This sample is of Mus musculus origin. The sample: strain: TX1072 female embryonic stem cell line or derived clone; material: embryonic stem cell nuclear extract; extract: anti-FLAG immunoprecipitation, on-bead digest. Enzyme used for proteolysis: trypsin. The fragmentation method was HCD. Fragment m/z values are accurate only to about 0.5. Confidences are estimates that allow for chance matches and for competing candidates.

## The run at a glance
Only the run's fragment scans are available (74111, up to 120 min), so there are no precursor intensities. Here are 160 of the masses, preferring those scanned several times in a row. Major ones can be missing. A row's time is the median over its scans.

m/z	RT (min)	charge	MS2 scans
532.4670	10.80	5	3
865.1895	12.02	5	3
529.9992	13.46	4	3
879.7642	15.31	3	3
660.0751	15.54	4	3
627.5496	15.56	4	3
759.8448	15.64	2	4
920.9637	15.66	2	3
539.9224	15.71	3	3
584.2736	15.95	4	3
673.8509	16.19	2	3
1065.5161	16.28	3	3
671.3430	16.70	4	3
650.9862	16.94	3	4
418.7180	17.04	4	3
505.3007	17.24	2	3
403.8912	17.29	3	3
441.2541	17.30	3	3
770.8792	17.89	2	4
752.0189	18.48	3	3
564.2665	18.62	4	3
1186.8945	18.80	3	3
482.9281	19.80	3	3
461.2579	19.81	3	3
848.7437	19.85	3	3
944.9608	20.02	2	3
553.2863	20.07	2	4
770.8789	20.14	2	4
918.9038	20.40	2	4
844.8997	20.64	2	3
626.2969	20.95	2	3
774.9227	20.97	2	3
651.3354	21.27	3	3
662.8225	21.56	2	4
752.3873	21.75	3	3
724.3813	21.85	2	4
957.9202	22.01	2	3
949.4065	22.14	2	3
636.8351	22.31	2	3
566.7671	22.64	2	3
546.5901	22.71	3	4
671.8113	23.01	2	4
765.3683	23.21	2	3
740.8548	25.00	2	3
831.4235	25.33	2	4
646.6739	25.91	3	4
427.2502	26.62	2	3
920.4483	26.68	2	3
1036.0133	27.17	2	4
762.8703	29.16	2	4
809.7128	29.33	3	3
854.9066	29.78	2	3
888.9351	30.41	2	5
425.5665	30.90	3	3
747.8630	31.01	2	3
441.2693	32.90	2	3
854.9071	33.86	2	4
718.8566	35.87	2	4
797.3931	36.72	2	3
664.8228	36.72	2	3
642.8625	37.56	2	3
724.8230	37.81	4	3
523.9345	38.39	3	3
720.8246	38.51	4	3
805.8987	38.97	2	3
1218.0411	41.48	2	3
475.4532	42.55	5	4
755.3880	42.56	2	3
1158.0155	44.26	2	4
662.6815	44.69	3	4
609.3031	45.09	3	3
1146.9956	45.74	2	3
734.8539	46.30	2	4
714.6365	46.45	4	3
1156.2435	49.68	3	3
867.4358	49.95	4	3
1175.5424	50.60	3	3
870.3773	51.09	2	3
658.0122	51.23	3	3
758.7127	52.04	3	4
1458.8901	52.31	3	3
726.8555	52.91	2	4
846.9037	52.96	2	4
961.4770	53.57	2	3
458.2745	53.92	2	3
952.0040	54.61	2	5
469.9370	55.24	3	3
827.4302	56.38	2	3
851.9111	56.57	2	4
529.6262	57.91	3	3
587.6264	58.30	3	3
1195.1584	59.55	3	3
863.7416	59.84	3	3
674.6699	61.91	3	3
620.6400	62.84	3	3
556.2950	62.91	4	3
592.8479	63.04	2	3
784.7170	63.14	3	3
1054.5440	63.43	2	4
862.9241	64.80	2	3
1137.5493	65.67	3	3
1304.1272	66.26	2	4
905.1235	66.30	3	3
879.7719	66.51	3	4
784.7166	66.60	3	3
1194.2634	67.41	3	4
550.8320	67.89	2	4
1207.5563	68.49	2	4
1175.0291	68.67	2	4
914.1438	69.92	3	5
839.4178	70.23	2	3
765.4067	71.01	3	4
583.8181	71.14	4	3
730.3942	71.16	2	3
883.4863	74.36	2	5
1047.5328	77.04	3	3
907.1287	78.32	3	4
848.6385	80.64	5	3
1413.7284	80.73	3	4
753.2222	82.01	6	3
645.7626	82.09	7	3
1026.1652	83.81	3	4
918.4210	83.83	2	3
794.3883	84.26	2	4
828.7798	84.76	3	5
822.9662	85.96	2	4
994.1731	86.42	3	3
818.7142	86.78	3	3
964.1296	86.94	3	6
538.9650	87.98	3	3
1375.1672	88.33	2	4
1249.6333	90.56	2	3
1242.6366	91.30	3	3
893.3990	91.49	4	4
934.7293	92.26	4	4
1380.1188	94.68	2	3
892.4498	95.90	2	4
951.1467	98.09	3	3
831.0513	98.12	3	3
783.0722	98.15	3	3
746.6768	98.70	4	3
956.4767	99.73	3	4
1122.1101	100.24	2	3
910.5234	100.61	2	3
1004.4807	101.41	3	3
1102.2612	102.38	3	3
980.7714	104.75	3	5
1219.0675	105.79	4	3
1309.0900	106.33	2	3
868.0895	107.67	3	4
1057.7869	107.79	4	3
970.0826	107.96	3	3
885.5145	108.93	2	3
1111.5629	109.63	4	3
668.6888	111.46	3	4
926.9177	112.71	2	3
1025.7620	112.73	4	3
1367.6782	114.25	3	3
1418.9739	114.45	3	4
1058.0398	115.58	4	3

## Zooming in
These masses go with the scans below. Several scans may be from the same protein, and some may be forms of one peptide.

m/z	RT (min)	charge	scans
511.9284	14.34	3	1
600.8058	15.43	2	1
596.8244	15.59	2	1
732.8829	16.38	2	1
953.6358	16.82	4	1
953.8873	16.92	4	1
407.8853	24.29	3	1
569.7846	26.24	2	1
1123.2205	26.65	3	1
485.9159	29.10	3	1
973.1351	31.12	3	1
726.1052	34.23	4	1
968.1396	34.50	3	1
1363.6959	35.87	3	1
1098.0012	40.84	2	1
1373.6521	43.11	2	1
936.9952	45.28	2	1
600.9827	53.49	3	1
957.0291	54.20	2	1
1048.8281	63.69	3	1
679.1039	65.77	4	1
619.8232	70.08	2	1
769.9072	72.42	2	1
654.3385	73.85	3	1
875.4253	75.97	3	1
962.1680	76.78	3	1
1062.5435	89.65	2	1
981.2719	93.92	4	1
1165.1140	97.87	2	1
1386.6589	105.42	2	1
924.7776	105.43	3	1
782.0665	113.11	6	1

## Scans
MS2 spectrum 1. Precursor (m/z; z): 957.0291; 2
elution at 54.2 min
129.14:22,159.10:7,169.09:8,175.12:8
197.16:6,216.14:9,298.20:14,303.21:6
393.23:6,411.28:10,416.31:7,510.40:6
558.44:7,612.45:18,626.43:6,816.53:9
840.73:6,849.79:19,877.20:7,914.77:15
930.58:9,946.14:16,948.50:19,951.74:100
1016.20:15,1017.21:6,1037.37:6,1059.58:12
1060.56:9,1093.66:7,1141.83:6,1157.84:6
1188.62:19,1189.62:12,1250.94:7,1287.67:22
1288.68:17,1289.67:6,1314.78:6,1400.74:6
Identified fragments: 175.12 y1 +R | 303.21 y2 +Q | 416.31 y3 +L | 612.45 y5 +PV | 816.53 y7 +GF | 930.58 y8 +N | 1059.58 y9 +E | 1188.62 y10 +E | 1287.67 y11 +V | 1400.74 y12 +I | 849.79 y15^2+ +PVT | 216.14 b2 +SK | 626.43 b6 | 1060.56 y9 isotope | 1189.62 y10 isotope | 1288.68 y11 isotope
Best hit: SKPVTIVEENGFPVLQR
ID confidence: secure, 99%
Source protein: Inner centromere protein (Incenp, Q9WU62)

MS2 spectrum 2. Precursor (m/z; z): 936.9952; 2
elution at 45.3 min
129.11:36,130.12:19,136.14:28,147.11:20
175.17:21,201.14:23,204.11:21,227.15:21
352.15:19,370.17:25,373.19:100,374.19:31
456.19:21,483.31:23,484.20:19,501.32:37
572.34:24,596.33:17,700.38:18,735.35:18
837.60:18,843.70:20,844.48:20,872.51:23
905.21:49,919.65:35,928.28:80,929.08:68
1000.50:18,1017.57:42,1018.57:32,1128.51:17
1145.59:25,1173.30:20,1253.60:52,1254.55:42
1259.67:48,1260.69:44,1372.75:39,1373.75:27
Identified fragments: 147.11 y1 +K | 373.19 y3 +PE | 501.32 y4 +K | 572.34 y5 +A | 700.38 y6 +Q | 1017.57 y9 +GFL | 1145.59 y10 +Q | 1259.67 y11 +N | 1372.75 y12 +L | 872.51 y16^2+ | 129.11 y1-18 | 1000.50 y9-17 | 1128.51 y10-17 | 370.17 b4-18 | 596.33 b6-18 | 483.31 y4-18 or b5-18 | 928.28 prec-18^2+ | 374.19 y3 isotope | 1018.57 y9 isotope | 1260.69 y11 isotope | 1373.75 y12 isotope
Best hit: EGNSLLNQGFLQAKPEK
ID confidence: secure, 99%
Source protein: Myb-related protein B (Mybl2, P48972)

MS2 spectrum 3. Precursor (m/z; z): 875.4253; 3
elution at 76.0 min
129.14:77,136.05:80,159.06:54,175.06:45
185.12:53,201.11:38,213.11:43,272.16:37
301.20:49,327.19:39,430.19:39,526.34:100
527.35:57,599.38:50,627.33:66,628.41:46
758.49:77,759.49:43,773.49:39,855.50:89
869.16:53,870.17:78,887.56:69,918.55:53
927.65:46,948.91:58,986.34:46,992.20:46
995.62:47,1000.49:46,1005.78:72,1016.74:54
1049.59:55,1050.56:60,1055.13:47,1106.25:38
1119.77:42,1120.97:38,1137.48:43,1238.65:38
Identified fragments: 301.20 y3 +GPK | 526.34 y5 +PQ | 627.33 y6 +T | 758.49 y7 +M | 1049.59 y9 +YQ | 213.11 b2 +VL | 327.19 b3 +N | 773.49 b7 | 1000.49 b9 +VQ | 129.14 y1-18 | 855.50 b8-17 | 185.12 a2 | 869.16 prec-18^3+ | 136.05 Imm-Y | 759.49 y7 isotope
Best hit: VLNMTVDVQSPVCTSYQMTPQGPK isolated at M+1
ID confidence: uncertain, 40%
Other contenders: VLNMTVDVQSPVCTSYQMTPQ[Deamidated]GPK - uncertain, 40%; VLNMTVDVQSPVCTSYQ[Deamidated]MTPQGPK - outside chance, 10%
Source protein: Inner centromere protein (Incenp, Q9WU62)

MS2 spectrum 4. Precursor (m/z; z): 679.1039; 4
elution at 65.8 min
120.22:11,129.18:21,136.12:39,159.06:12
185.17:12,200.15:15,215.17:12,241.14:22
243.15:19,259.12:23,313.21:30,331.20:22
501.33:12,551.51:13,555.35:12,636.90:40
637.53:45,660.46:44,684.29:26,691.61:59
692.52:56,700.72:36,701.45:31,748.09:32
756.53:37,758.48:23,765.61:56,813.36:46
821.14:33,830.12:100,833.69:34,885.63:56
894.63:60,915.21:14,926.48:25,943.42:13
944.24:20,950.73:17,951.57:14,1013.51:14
Identified fragments: 660.46 y5 | 691.61 y11^2+ | 748.09 y12^2+ +I | 833.69 y14^2+ +GN | 915.21 y15^2+ +Y | 943.42 y16^2+ +G | 885.63 b7 | 129.18 y1-18 | 120.22 Imm-F | 136.12 Imm-Y
Best hit: KYFQNFGYGNIIQDDHIPFLRK
ID confidence: probable, 90%
Source protein: Glutaminyl-peptide cyclotransferase (Qpct, Q9CYK2)

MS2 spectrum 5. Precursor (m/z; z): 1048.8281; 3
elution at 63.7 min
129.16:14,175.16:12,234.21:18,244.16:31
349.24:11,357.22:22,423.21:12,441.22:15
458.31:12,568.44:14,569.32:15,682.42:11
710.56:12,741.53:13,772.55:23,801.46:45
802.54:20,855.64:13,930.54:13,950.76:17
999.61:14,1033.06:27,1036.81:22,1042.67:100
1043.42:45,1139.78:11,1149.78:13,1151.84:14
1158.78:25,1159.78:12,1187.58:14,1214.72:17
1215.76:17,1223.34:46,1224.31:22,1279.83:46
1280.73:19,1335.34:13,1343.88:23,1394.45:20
Identified fragments: 234.21 y2 +SK | 349.24 y3 +D | 175.16 y3^2+ | 801.46 y8 | 930.54 y9 +E | 1187.58 y11 +EQ | 772.55 y15^2+ | 1158.78 y22^2+ | 1223.34 y23^2+ +E | 1279.83 y24^2+ +L | 1343.88 y25^2+ +Q | 1394.45 y26^2+ +T | 244.16 b2 +QD | 357.22 b3 +I | 458.31 b4 +T | 1043.42 b19^2+ | 129.16 y1-18 | 1149.78 y22-18^2+ | 441.22 b4-17 | 569.32 b5-17 | 682.42 b6-17 | 1042.67 prec-18^3+ | 802.54 y8 isotope
Best hit: QDITQLEESIRADTPSGDEQEPNGALDSK isolated at M+1
ID confidence: probable, 90%
Source protein: SRSF protein kinase 1 (Srpk1, O70551)

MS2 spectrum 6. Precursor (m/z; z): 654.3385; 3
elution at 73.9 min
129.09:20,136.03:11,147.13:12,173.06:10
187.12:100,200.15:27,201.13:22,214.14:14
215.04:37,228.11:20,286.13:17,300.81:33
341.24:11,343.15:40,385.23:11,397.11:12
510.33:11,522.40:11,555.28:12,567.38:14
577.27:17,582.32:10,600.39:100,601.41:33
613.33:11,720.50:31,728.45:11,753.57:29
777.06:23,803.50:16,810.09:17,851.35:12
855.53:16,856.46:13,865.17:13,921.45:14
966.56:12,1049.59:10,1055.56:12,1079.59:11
Identified fragments: 147.13 y1 +K | 600.39 y5 | 300.81 y5^2+ | 921.45 y8 +GEC[Dioxidation] | 341.24 y9^3+ +V | 753.57 y14^2+ | 810.09 y15^2+ +I | 215.04 b2 +DV | 343.15 b3 +Q | 129.09 y1-18 | 1079.59 b11-18 | 855.53 b16-18^2+ | 187.12 a2 | 601.41 y5 isotope
Best hit: DVQIGDIVTVGEC[Dioxidation]RPLSK
ID confidence: outside chance, 35%
Source protein: Small ribosomal subunit protein uS17 (Rps11, P62281), if the peptide is right

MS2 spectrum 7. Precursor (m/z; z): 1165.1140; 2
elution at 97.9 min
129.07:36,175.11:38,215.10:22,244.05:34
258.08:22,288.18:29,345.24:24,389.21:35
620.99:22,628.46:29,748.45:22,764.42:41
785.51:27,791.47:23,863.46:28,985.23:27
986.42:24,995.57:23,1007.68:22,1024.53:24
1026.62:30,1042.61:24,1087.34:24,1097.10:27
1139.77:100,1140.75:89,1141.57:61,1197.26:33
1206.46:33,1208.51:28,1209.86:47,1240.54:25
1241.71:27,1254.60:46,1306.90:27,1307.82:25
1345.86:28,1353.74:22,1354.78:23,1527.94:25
Identified fragments: 175.11 y1 +R | 764.42 y6 | 863.46 y7 +V | 1026.62 y8 +Y | 1141.57 y9 +D | 1254.60 y10 +L | 1353.74 y11 +V | 244.05 b2 +KD | 748.45 b6 | 345.24 a3 | 1354.78 y11 isotope
Best hit: KDEVYLNLVLDYVPETVYR isolated at M+1
ID confidence: secure, 99%
Source protein: Glycogen synthase kinase-3 beta (Gsk3b, Q9WV60)

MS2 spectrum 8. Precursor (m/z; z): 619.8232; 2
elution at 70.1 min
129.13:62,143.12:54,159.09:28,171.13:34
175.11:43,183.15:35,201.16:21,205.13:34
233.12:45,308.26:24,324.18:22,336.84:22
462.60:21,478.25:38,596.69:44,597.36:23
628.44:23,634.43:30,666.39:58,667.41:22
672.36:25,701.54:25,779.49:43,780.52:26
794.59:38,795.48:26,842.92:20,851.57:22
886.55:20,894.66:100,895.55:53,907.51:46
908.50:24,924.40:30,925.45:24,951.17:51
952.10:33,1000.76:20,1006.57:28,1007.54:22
Identified fragments: 175.11 y1 +R | 666.39 y6 | 779.49 y7 +L | 907.51 y8 +Q | 1006.57 y9 +V | 233.12 b2 +TM | 478.25 y4-18 | 205.13 a2 | 667.41 y6 isotope | 780.52 y7 isotope | 908.50 y8 isotope | 1007.54 y9 isotope
Best hit: TMVQLGICAFR
ID confidence: probable, 95%
Source protein: Eukaryotic translation initiation factor 3 subunit C (Eif3c, Q8R1B4)

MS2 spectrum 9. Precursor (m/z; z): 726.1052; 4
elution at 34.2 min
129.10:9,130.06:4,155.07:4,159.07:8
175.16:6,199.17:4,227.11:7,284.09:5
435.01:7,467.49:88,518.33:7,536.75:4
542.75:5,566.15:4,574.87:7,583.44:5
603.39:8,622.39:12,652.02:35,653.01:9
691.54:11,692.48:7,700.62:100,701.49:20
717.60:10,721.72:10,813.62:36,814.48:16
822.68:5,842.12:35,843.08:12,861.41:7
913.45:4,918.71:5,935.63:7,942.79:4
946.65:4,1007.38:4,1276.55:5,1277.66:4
Identified fragments: 175.16 y1 +R | 574.87 y10^2+ | 652.02 y12^2+ +PG | 700.62 y13^2+ +P | 467.49 y13^3+ | 813.62 y15^2+ +PE | 542.75 y15^3+ | 842.12 y16^2+ +G | 1007.38 y19^2+ +GSW | 946.65 b9 | 1276.55 b12 +SWG | 691.54 y13-18^2+ | 861.41 a8 | 721.72 prec-18^4+ | 159.07 Imm-W | 1277.66 b12 isotope
Best hit: MKETIQGTGSWGPEPPGPGTTYSNPRR
ID confidence: probable, 90%
Source protein: Sentrin-specific protease 3 (Senp3, Q9EP97)

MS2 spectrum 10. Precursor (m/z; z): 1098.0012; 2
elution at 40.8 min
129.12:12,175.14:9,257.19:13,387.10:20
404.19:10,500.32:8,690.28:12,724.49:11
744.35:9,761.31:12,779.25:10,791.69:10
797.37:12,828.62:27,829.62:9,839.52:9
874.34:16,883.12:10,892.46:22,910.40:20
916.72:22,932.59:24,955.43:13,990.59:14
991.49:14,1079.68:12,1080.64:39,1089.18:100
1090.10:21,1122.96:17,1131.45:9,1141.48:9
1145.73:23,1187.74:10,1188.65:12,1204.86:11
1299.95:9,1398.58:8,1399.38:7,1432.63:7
Identified fragments: 690.28 y6 | 955.43 y8 +HQ | 1432.63 y12 | 839.52 y14^2+ +NM | 257.19 b2 +QQ | 404.19 b3 +F | 129.12 y1-18 | 387.10 b3-17 | 500.32 b4-17 | 744.35 b6-18
Best hit: QQFLNMTNFDHQNSENVK isolated at M+1
ID confidence: favoured, 80%
Source protein: Afadin- and alpha-actinin-binding protein (Ssx2ip, Q8VC66), if the peptide is right

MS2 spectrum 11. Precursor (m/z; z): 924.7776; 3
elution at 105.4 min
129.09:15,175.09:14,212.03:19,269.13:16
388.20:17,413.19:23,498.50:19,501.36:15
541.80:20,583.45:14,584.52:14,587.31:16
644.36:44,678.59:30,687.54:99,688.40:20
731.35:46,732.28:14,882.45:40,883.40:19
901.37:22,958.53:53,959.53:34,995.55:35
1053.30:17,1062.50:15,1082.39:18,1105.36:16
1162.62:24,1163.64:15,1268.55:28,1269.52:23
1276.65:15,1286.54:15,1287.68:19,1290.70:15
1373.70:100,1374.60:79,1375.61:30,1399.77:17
Identified fragments: 175.09 y1 +R | 587.31 y5 | 644.36 y6 +G | 731.35 y7 +S | 901.37 y9 +GL | 958.53 y10 +G | 1162.62 y12 +GF | 1276.65 y13 +N | 1373.70 y14 +P | 687.54 y14^2+ | 413.19 b4 | 882.45 b9 | 995.55 b10 +L | 498.50 b10^2+ | 541.80 b11^2+ +S | 1286.54 b13 +CT | 1399.77 b14 +L | 678.59 y14-18^2+ | 1268.55 b13-18 | 1290.70 b27-18^2+ | 732.28 y7 isotope | 883.40 b9 isotope | 959.53 y10 isotope | 1163.64 y12 isotope | 1269.52 b13-18 isotope | 1374.60 y14 isotope
Best hit: SPLDPDSGLLSCTLPNGFGGLSGPEGER
ID confidence: secure, 98%
Source protein: Sentrin-specific protease 3 (Senp3, Q9EP97)

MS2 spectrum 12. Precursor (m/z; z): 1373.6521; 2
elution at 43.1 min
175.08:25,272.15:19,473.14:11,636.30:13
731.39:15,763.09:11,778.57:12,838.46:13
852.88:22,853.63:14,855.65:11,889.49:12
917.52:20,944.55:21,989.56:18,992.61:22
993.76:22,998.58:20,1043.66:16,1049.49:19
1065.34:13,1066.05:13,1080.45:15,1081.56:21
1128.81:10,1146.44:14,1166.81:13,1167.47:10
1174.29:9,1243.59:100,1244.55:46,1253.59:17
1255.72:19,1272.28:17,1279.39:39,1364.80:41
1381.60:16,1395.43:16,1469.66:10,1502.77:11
Identified fragments: 175.08 y1 +R | 272.15 y2 +P | 636.30 y5 +YSN | 838.46 y7 +TT | 992.61 y9 +PG | 1049.49 y10 +G | 1146.44 y11 +P | 1243.59 y12 +P | 1469.66 y14 +PE | 1128.81 y22^2+ | 731.39 b6 | 889.49 b8 +GT | 1502.77 b14 | 473.14 b4-17 or y4 | 1244.55 y12 isotope
Best hit: MKETIQGTGSWGPEPPGPGTTYSNPR isolated at M+1
ID confidence: secure, 99%
Source protein: Sentrin-specific protease 3 (Senp3, Q9EP97)

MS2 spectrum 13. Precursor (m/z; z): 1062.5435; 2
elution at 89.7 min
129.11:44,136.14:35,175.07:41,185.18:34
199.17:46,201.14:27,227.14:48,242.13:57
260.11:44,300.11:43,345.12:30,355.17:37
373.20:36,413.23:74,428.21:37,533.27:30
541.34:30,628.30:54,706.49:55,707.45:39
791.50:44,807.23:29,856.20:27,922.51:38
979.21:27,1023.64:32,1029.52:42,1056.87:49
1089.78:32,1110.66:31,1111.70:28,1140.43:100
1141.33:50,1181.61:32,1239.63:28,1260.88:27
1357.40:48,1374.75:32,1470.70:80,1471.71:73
Identified fragments: 175.07 y1 +R | 533.27 y4 +LMN | 1029.52 y8 | 1470.70 y12 | 856.20 y14^2+ +LQ | 227.14 b2 +LI | 413.23 b4 +AD | 199.17 a2 | 136.14 Imm-Y | 1471.71 y12 isotope
Best hit: LIADLQPNTEYSFVLMNR
ID confidence: probable, 90%
Source protein: Receptor-type tyrosine-protein phosphatase F (Ptprf, A2A8L5)

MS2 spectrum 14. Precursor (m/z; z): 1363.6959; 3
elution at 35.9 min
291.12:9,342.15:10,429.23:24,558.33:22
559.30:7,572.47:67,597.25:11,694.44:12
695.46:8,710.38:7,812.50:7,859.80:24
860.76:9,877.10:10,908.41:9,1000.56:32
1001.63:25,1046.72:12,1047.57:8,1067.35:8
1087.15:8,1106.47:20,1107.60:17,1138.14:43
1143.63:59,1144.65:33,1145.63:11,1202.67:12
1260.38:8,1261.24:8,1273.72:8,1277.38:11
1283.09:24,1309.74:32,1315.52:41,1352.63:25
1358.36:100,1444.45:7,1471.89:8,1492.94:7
Identified fragments: no assignments
Best hit: none found

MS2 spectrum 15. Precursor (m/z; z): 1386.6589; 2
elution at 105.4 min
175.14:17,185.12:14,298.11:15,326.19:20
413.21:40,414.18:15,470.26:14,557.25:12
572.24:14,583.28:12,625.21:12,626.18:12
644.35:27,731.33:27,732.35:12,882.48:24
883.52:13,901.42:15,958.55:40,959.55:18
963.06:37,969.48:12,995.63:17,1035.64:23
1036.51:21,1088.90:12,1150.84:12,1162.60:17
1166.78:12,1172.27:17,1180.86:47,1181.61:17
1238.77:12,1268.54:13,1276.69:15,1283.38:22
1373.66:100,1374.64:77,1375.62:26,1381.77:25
The same neutral mass as scan 11, in a different charge state and at about the same time. Shared peaks include scan 11's y1, y6, y7, y9, y10, y12, y13 and y14.
Identified fragments: 175.14 y1 +R | 644.35 y6 | 731.33 y7 +S | 901.42 y9 +GL | 958.55 y10 +G | 1162.60 y12 +GF | 1276.69 y13 +N | 1373.66 y14 +P | 1180.86 y24^2+ | 185.12 b2 +SP | 298.11 b3 +L | 413.21 b4 +D | 625.21 b6 +PD | 882.48 b9 +SGL | 995.63 b10 +L | 1268.54 b13-18 | 1381.77 b14-18 | 414.18 b4 isotope | 732.35 y7 isotope | 883.52 b9 isotope | 959.55 y10 isotope | 1374.64 y14 isotope
Best hit: SPLDPDSGLLSCTLPNGFGGLSGPEGER
ID confidence: secure, 99%
Source protein: Sentrin-specific protease 3 (Senp3, Q9EP97)

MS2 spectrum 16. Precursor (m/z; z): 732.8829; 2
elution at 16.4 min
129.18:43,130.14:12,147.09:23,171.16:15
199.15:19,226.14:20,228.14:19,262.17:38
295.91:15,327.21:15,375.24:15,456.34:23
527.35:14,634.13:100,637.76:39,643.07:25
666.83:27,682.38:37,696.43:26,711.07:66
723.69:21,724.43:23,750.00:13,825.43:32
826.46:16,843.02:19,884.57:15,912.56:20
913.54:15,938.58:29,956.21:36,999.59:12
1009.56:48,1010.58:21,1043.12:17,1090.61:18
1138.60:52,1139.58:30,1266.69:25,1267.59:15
Identified fragments: 147.09 y1 +K | 262.17 y2 +D | 375.24 y3 +I | 696.43 y6 +GTY | 825.43 y7 +E | 938.58 y8 +I | 1009.56 y9 +A | 1138.60 y10 +E | 1266.69 y11 +K | 634.13 y11^2+ | 682.38 y12^2+ +P | 199.15 b2 +TP | 327.21 b3 +K | 456.34 b4 +E | 527.35 b5 +A | 1090.61 b10 | 129.18 y1-18 | 171.16 a2 | 1010.58 y9 isotope | 1139.58 y10 isotope | 1267.59 y11 isotope
Best hit: TPKEAIEGTYIDK
ID confidence: secure, 99%
Source protein: Small ribosomal subunit protein uS17 (Rps11, P62281)

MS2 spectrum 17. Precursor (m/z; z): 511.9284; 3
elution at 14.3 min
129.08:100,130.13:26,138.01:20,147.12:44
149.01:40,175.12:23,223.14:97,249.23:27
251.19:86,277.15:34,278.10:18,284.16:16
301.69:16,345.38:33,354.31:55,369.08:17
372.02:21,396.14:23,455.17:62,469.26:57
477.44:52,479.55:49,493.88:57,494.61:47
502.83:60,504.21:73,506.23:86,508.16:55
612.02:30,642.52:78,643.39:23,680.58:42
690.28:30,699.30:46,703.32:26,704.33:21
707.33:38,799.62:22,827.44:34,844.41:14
Identified fragments: 147.12 y1 +K | 284.16 y2 +H | 469.26 y4 +QG | 707.33 y6 +HT | 354.31 y6^2+ | 844.41 y7 +H | 504.21 y8^2+ +Y | 642.52 y10^2+ +YL | 699.30 y11^2+ +I | 251.19 b2 +HI | 690.28 b5 +YLY | 827.44 b6 +H | 129.08 y1-18 | 396.14 b3-18 | 223.14 a2 | 506.23 prec-18^3+
Best hit: HIYLYHHTQGHK
ID confidence: secure, 99%
Source protein: DNA polymerase epsilon catalytic subunit A (Pole, Q9WVF7)

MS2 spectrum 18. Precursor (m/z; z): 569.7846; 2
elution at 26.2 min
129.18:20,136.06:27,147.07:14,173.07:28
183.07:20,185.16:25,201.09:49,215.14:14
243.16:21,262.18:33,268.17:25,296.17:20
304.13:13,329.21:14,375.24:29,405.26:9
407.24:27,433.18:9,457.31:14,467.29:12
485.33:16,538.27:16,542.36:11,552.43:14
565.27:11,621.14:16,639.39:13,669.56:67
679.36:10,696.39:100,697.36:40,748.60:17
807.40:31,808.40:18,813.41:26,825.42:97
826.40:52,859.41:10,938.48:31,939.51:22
Against scan 16, the neutral mass is about 326.20 Da lighter. Shared peaks include scan 16's y1, y2, y3, y6, y7 and y8. Shifted by that mass: that scan's b5 to 201.09 (b2 here).
Identified fragments: 147.07 y1 +K | 262.18 y2 +D | 375.24 y3 +I | 538.27 y4 +Y | 639.39 y5 +T | 696.39 y6 +G | 825.42 y7 +E | 938.48 y8 +I | 201.09 b2 +EA | 129.18 y1-18 | 679.36 y6-17 | 183.07 b2-18 | 296.17 b3-18 | 859.41 b8-18 | 173.07 a2 | 136.06 Imm-Y | 697.36 y6 isotope | 826.40 y7 isotope | 939.51 y8 isotope
Best hit: EAIEGTYIDK
ID confidence: secure, 99%
Source protein: Small ribosomal subunit protein uS17 (Rps11, P62281)

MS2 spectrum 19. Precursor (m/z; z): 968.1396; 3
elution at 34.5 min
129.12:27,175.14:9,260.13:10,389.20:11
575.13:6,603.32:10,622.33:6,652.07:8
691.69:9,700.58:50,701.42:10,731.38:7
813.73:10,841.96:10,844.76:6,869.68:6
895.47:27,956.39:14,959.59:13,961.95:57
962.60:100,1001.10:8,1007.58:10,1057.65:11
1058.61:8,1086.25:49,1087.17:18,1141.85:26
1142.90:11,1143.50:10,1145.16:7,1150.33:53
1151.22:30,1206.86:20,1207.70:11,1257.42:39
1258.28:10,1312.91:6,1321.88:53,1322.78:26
Identified fragments: 175.14 y1 +R | 652.07 y12^2+ | 700.58 y13^2+ +P | 813.73 y15^2+ +PE | 841.96 y16^2+ +G | 1057.65 y20^2+ | 1086.25 y21^2+ +G | 1150.33 y22^2+ +Q | 1206.86 y23^2+ +I | 1257.42 y24^2+ +T | 1321.88 y25^2+ +E | 260.13 b2 +MK | 389.20 b3 +E | 603.32 b5 +TI | 731.38 b6 +Q | 1312.91 y25-18^2+ | 961.95 prec-18^3+
Best hit: MKETIQGTGSWGPEPPGPGTTYSNPRR isolated at M+1
ID confidence: probable, 90%
Source protein: Sentrin-specific protease 3 (Senp3, Q9EP97)

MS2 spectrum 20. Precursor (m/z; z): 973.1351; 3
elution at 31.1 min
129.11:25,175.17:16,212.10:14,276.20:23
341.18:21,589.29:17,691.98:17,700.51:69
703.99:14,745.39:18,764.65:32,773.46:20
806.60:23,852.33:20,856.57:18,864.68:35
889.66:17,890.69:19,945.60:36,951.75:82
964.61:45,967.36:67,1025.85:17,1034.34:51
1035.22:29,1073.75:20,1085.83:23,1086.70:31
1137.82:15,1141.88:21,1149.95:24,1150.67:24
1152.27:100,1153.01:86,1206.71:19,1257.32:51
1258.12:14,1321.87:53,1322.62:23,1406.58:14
Identified fragments: 175.17 y1 +R | 700.51 y13^2+ | 764.65 y14^2+ +E | 1085.83 y21^2+ | 1149.95 y22^2+ +Q | 1206.71 y23^2+ +I | 1257.32 y24^2+ +T | 1321.87 y25^2+ +E | 276.20 b2 +M[Oxidation]K | 967.36 prec-18^3+
Best hit: M[Oxidation]KETIQGTGSWGPEPPGPGTTYSNPRR
ID confidence: probable, 90%
Source protein: Sentrin-specific protease 3 (Senp3, Q9EP97)

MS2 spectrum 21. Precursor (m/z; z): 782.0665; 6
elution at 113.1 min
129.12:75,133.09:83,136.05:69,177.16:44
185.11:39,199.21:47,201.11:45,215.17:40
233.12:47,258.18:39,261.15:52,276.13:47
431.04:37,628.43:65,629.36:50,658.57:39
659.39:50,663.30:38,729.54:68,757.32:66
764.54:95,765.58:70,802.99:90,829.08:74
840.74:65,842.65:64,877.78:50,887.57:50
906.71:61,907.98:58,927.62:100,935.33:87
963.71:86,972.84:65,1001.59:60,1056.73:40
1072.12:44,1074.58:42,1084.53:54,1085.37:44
Identified fragments: no assignments
Best hit: no peptide assigned

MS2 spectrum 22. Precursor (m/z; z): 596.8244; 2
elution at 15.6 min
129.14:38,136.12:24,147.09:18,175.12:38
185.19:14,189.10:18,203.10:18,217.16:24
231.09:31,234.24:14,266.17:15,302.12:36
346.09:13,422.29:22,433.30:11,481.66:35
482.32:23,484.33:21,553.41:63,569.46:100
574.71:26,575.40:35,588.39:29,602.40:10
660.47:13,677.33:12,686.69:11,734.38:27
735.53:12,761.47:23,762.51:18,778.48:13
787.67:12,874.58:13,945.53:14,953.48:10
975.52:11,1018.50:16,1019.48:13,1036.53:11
Identified fragments: 175.12 y1 +R | 553.41 y9^2+ | 217.16 b2 +SE | 761.47 b6 | 1018.50 b9 +GSL | 189.10 a2 | 1019.48 b9 isotope
Best hit: SEQIFRGSLR
ID confidence: secure, 99%
Source protein: MHC class II antigen K (H2-K1, A0A2Z4SYS3)

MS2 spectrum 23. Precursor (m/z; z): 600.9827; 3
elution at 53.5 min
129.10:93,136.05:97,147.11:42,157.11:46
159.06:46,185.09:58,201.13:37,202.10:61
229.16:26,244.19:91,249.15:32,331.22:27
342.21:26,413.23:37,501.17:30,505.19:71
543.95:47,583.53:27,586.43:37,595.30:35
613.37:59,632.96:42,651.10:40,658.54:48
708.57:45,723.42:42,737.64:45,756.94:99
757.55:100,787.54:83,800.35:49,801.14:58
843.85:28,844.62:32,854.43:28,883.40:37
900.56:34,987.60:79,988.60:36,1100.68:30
Identified fragments: 147.11 y1 +K | 658.54 y5 | 787.54 y6 +E | 900.56 y7 +L | 987.60 y8 +S | 1100.68 y9 +L | 586.43 y10^2+ +A | 651.10 y11^2+ +E | 708.57 y12^2+ +D | 756.94 y13^2+ +P | 505.19 y13^3+ | 800.35 y14^2+ +S | 843.85 y15^2+ +S | 202.10 b2 +NS | 501.17 b5 +SPD | 129.10 y1-18 | 185.09 b2-17 | 595.30 prec-18^3+ | 988.60 y8 isotope
Best hit: NSSPDEALSLEEIRIK
ID confidence: secure, 99%
Source protein: DNA-dependent protein kinase catalytic subunit (Prkdc, P97313)

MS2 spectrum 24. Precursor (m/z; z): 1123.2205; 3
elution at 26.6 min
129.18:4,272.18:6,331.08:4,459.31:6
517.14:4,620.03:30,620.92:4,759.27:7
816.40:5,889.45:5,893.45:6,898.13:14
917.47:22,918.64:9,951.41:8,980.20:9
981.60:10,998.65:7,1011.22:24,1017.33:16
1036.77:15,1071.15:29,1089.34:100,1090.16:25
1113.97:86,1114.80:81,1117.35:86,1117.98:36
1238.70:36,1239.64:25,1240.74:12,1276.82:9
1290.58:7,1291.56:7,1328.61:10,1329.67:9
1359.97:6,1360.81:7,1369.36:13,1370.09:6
Identified fragments: 272.18 y2 +PR | 898.13 y15^2+ | 1011.22 y17^2+ +PE | 1089.34 y19^2+ +GV | 1369.36 y24^2+ | 1036.77 y28^3+ | 331.08 b3 +MQA | 517.14 b5 +GE | 816.40 b8 +IGE | 1328.61 b13-18 | 1329.67 b13-18 isotope
Best hit: MQAGEIGEMKDGVPEGTQLQAHRNPTYRPR isolated at M+1
ID confidence: probable, 85%
Source protein: Y-box-binding protein 3 (Ybx3, Q9JKB3)

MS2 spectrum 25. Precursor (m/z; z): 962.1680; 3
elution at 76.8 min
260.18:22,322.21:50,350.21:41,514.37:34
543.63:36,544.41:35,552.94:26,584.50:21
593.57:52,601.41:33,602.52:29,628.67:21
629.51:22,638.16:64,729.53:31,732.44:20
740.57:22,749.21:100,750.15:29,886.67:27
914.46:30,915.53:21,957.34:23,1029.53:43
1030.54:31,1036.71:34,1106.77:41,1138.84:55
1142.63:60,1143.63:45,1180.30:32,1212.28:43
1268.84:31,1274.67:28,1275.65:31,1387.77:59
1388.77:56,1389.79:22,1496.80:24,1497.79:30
Identified fragments: 514.37 y4 | 601.41 y5 +S | 729.53 y6 +Q | 914.46 y8 +NA | 1029.53 y9 +D | 1142.63 y10 +L | 628.67 y11^2+ +I | 1496.80 y14 +PGS | 749.21 y14^2+ | 1275.65 b12 | 629.51 b12-18^2+ | 915.53 y8 isotope | 1030.54 y9 isotope | 1143.63 y10 isotope
Best hit: SN[Deamidated]QGRPYTLSVALPGSILDNAQSPELR
ID confidence: outside chance, 25%
Other contenders: SNQGRPYTLSVALPGSILDNAQSPELR isolated at M+1 - outside chance, 25%; SNQGRPYTLSVALPGSILDN[Deamidated]AQSPELR - outside chance, 10%; SNQ[Deamidated]GRPYTLSVALPGSILDNAQSPELR - outside chance, 5%
Source protein: 28S rRNA (uridine-N(3))-methyltransferase (Spout1, Q3UHX9), if the peptide is right

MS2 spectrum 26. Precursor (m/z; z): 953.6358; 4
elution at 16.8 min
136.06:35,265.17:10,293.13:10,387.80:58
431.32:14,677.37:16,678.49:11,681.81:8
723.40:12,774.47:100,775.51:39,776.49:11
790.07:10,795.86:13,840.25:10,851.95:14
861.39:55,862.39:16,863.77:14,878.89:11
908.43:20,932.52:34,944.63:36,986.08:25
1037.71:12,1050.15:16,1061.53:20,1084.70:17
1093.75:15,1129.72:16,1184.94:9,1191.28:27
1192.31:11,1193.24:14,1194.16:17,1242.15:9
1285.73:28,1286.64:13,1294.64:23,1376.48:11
Identified fragments: 677.37 y6 | 774.47 y7 +P | 387.80 y7^2+ | 861.39 y8 +S | 932.52 y9 +A | 1061.53 y10 +E | 293.13 b2 +EY | 1050.15 b18^2+ | 863.77 b23^3+ | 1376.48 b24^2+ +Y | 1084.70 b19-18^2+ | 1242.15 b22-18^2+ | 1285.73 b23-18^2+ | 265.17 a2 | 431.32 y8^2+ or b8-18^2+ | 723.40 a7 or b19-18^3+ | 986.08 y18^2+ or b17^2+ | 1093.75 b19^2+ or y20^2+ | 1184.94 b21-17^2+ or b21-18^2+ | 1294.64 b23^2+ or y12-17 | 136.06 Imm-Y | 775.51 y7 isotope
Best hit: EYGSQEGKHEYDDSSEEQSAEDSYEASPGSETQR
ID confidence: probable, 90%
Source protein: RNA-binding protein 10 (Rbm10, Q99KG3)

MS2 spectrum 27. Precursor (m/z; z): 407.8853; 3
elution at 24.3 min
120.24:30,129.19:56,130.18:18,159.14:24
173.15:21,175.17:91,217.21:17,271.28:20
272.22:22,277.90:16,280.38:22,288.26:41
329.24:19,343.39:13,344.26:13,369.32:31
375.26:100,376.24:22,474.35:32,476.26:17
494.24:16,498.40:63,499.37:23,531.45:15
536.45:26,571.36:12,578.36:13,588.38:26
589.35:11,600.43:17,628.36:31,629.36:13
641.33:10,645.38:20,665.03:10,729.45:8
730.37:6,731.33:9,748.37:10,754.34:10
Identified fragments: 175.17 y1 +R | 288.26 y2 +I | 375.26 y3 +S | 474.35 y4 +V | 588.38 y5 +N | 645.38 y6 +G | 329.24 b3 +KCP | 476.26 b4 +F | 748.37 b7 +TGN | 571.36 y5-17 | 729.45 y7-17 | 280.38 b5-18^2+ | 120.24 Imm-F | 376.24 y3 isotope | 589.35 y5 isotope
Best hit: KCPFTGNVSIR
ID confidence: secure, 99%
Source protein: Small ribosomal subunit protein uS17 (Rps11, P62281)

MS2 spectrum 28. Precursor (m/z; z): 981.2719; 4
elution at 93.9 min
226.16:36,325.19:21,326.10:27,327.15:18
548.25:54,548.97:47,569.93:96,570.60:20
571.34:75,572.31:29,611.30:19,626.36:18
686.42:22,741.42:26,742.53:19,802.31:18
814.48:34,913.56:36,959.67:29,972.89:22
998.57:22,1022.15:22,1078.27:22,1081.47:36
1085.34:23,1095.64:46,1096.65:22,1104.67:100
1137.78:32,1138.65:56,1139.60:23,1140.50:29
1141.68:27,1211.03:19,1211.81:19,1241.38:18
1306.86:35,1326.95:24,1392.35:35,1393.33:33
Identified fragments: 571.34 y5 | 686.42 y6 +D | 814.48 y7 +Q | 913.56 y8 +V | 1138.65 y10 +PQ | 569.93 y10^2+ | 1081.47 y19^2+ | 1137.78 y20^2+ +I | 1104.67 y30^3+ | 611.30 b6 | 1326.95 b25^2+ | 1392.35 b26^2+ +M | 572.31 y5 isotope | 1139.60 y10 isotope
Best hit: TAPDLLPQKPLPASAFIEDGRFSLSMPQVQDPSLVR isolated at M+1
ID confidence: probable, 90%
Source protein: Receptor-type tyrosine-protein phosphatase F (Ptprf, A2A8L5)

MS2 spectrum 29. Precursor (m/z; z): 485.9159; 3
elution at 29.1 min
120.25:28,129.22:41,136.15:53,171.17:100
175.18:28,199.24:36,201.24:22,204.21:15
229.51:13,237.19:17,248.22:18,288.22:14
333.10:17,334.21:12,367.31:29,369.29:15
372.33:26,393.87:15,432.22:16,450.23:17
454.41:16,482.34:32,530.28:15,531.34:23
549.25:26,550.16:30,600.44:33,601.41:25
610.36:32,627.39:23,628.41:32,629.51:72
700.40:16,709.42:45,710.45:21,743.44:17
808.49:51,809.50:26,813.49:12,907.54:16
Identified fragments: 204.21 y2 +GK | 367.31 y3 +Y | 482.34 y4 +D | 610.36 y5 +K | 709.42 y6 +V | 808.49 y7 +V | 907.54 y8 +V | 454.41 y8^2+ | 629.51 y12^2+ | 199.24 b2 +VV | 549.25 b6 | 129.22 y1-18 | 531.34 b6-18 | 171.17 a2 | 136.15 Imm-Y | 710.45 y6 isotope | 809.50 y7 isotope
Best hit: VVGCSCVVVKDYGK
ID confidence: secure, 99%
Source protein: Small ribosomal subunit protein eS12 (Rps12, P63323)

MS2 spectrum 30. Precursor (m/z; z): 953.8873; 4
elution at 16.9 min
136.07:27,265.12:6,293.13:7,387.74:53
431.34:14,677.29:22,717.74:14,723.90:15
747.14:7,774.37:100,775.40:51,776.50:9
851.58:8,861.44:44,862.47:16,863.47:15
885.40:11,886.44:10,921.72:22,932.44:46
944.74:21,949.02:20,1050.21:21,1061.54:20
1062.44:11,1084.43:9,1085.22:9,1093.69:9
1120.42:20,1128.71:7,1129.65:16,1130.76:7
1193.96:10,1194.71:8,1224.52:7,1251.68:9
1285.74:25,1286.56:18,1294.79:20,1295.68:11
Identified fragments: 677.29 y6 | 774.37 y7 +P | 387.74 y7^2+ | 861.44 y8 +S | 932.44 y9 +A | 1061.54 y10 +E | 1224.52 y11 +Y | 293.13 b2 +EY | 1193.96 b21^2+ | 1294.79 b23^2+ +DS | 1084.43 b19-18^2+ | 1285.74 b23-18^2+ | 265.12 a2 | 431.34 y8^2+ or b8-18^2+ | 921.72 y17^2+ or b16^2+ | 1050.21 b18^2+ or y19^2+ | 136.07 Imm-Y | 775.40 y7 isotope | 862.47 y8 isotope | 1062.44 y10 isotope
Best hit: EYGSQEGKHEYDDSSEEQSAEDSYEASPGSETQR isolated at M+1
ID confidence: probable, 85%
Source protein: RNA-binding protein 10 (Rbm10, Q99KG3)

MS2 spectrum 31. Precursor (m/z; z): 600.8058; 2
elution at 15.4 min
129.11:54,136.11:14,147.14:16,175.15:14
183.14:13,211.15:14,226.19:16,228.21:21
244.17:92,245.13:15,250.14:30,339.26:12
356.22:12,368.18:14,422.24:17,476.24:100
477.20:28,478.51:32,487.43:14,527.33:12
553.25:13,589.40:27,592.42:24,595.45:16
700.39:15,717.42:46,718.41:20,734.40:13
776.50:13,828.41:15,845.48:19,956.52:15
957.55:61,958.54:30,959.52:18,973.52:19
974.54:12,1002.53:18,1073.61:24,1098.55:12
Identified fragments: 147.14 y1 +K | 250.14 y2 +C | 476.24 y4 +PE | 589.40 y5 +L | 717.42 y6 +Q | 845.48 y7 +Q | 973.52 y8 +Q | 487.43 y8^2+ | 228.21 b2 +LN | 356.22 b3 +Q | 129.11 y1-18 | 700.39 y6-17 | 828.41 y7-17 | 956.52 y8-17 | 478.51 y8-18^2+ | 211.15 b2-17 | 339.26 b3-17 | 477.20 y4 isotope | 718.41 y6 isotope | 974.54 y8 isotope
Best hit: LNQQQLPECK
ID confidence: secure, 99%
Source protein: 28S rRNA (uridine-N(3))-methyltransferase (Spout1, Q3UHX9)

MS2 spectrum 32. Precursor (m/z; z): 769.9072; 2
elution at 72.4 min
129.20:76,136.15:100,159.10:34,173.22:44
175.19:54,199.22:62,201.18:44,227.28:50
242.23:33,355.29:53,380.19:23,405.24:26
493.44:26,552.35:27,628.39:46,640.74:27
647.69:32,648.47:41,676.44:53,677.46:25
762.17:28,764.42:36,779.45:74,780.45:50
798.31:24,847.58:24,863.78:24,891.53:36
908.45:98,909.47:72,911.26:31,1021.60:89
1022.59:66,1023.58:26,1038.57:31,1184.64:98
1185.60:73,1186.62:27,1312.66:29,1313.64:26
Identified fragments: 175.19 y1 +R | 676.44 y5 | 779.45 y6 +C | 908.45 y7 +E | 1021.60 y8 +L | 1184.64 y9 +Y | 1312.66 y10 +Q | 227.28 b2 +IL | 355.29 b3 +Q | 199.22 a2 | 136.15 Imm-Y | 677.46 y5 isotope | 909.47 y7 isotope | 1022.59 y8 isotope | 1185.60 y9 isotope | 1313.64 y10 isotope
Best hit: ILQYLECPQYLR
ID confidence: secure, 99%
Source protein: 28S rRNA (uridine-N(3))-methyltransferase (Spout1, Q3UHX9)

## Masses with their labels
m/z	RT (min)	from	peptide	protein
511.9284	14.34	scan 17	HIYLYHHTQGHK	Pole
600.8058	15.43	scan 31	LNQQQLPECK	Spout1
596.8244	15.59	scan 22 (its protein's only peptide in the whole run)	SEQIFRGSLR	H2-K1 (rests on one peptide)
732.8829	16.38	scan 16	TPKEAIEGTYIDK	Rps11
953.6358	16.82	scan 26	EYGSQEGKHEYDDSSEEQSAEDSYEASPGSETQR	Rbm10
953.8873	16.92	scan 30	EYGSQEGKHEYDDSSEEQSAEDSYEASPGSETQR isolated at M+1	Rbm10
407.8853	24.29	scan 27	KCPFTGNVSIR	Rps11
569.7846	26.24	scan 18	EAIEGTYIDK	Rps11
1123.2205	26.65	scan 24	MQAGEIGEMKDGVPEGTQLQAHRNPTYRPR isolated at M+1	Ybx3
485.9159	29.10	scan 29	VVGCSCVVVKDYGK	Rps12
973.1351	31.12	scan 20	M[Oxidation]KETIQGTGSWGPEPPGPGTTYSNPRR	Senp3
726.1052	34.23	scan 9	MKETIQGTGSWGPEPPGPGTTYSNPRR	Senp3
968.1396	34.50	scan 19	MKETIQGTGSWGPEPPGPGTTYSNPRR isolated at M+1	Senp3
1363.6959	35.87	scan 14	unknown	-
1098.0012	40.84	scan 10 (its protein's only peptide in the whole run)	QQFLNMTNFDHQNSENVK isolated at M+1 (uncertain)	Ssx2ip, if the peptide is right (rests on one peptide)
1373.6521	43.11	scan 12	MKETIQGTGSWGPEPPGPGTTYSNPR isolated at M+1	Senp3
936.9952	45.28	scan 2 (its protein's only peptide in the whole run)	EGNSLLNQGFLQAKPEK	Mybl2 (rests on one peptide)
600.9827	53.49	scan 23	NSSPDEALSLEEIRIK	Prkdc
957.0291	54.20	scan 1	SKPVTIVEENGFPVLQR	Incenp
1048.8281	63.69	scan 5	QDITQLEESIRADTPSGDEQEPNGALDSK isolated at M+1	Srpk1
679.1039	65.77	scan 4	KYFQNFGYGNIIQDDHIPFLRK	Qpct
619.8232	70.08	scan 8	TMVQLGICAFR	Eif3c
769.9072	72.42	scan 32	ILQYLECPQYLR	Spout1
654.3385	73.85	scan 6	DVQIGDIVTVGEC[Dioxidation]RPLSK (only a guess)	Rps11, if the peptide is right
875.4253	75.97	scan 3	VLNMTVDVQSPVCTSYQMTPQGPK isolated at M+1 (uncertain)	Incenp
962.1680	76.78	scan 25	SN[Deamidated]QGRPYTLSVALPGSILDNAQSPELR (only a guess)	Spout1, if the peptide is right
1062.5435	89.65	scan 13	LIADLQPNTEYSFVLMNR	Ptprf
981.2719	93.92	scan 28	TAPDLLPQKPLPASAFIEDGRFSLSMPQVQDPSLVR isolated at M+1	Ptprf
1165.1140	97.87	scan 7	KDEVYLNLVLDYVPETVYR isolated at M+1	Gsk3b
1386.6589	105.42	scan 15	SPLDPDSGLLSCTLPNGFGGLSGPEGER	Senp3
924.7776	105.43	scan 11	SPLDPDSGLLSCTLPNGFGGLSGPEGER	Senp3
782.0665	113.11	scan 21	unknown	-

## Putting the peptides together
- Scans 1 and 3: 2 peptides of Inner centromere protein (Incenp, Q9WU62). These scans cover residues 103-119 and 757-780 of its 880 residues.
- Scans 9, 11, 12, 15, 19 and 20: 3 peptides of Sentrin-specific protease 3 (Senp3, Q9EP97). These scans cover residues 1-27 and 226-253 of its 568 residues.
- Scans 13 and 28: 2 peptides of Receptor-type tyrosine-protein phosphatase F (Ptprf, A2A8L5). These scans cover residues 1054-1071 and 1086-1121 of its 1898 residues.
- Scans 16, 18 and 27: 3 peptides of Small ribosomal subunit protein uS17 (Rps11, P62281). These scans cover residues 46-69 of its 158 residues. Scan 6 may belong here too.
- Scans 31 and 32: 2 peptides of 28S rRNA (uridine-N(3))-methyltransferase (Spout1, Q3UHX9). These scans cover residues 146-157 and 232-241 of its 385 residues. Scan 25 may belong here too.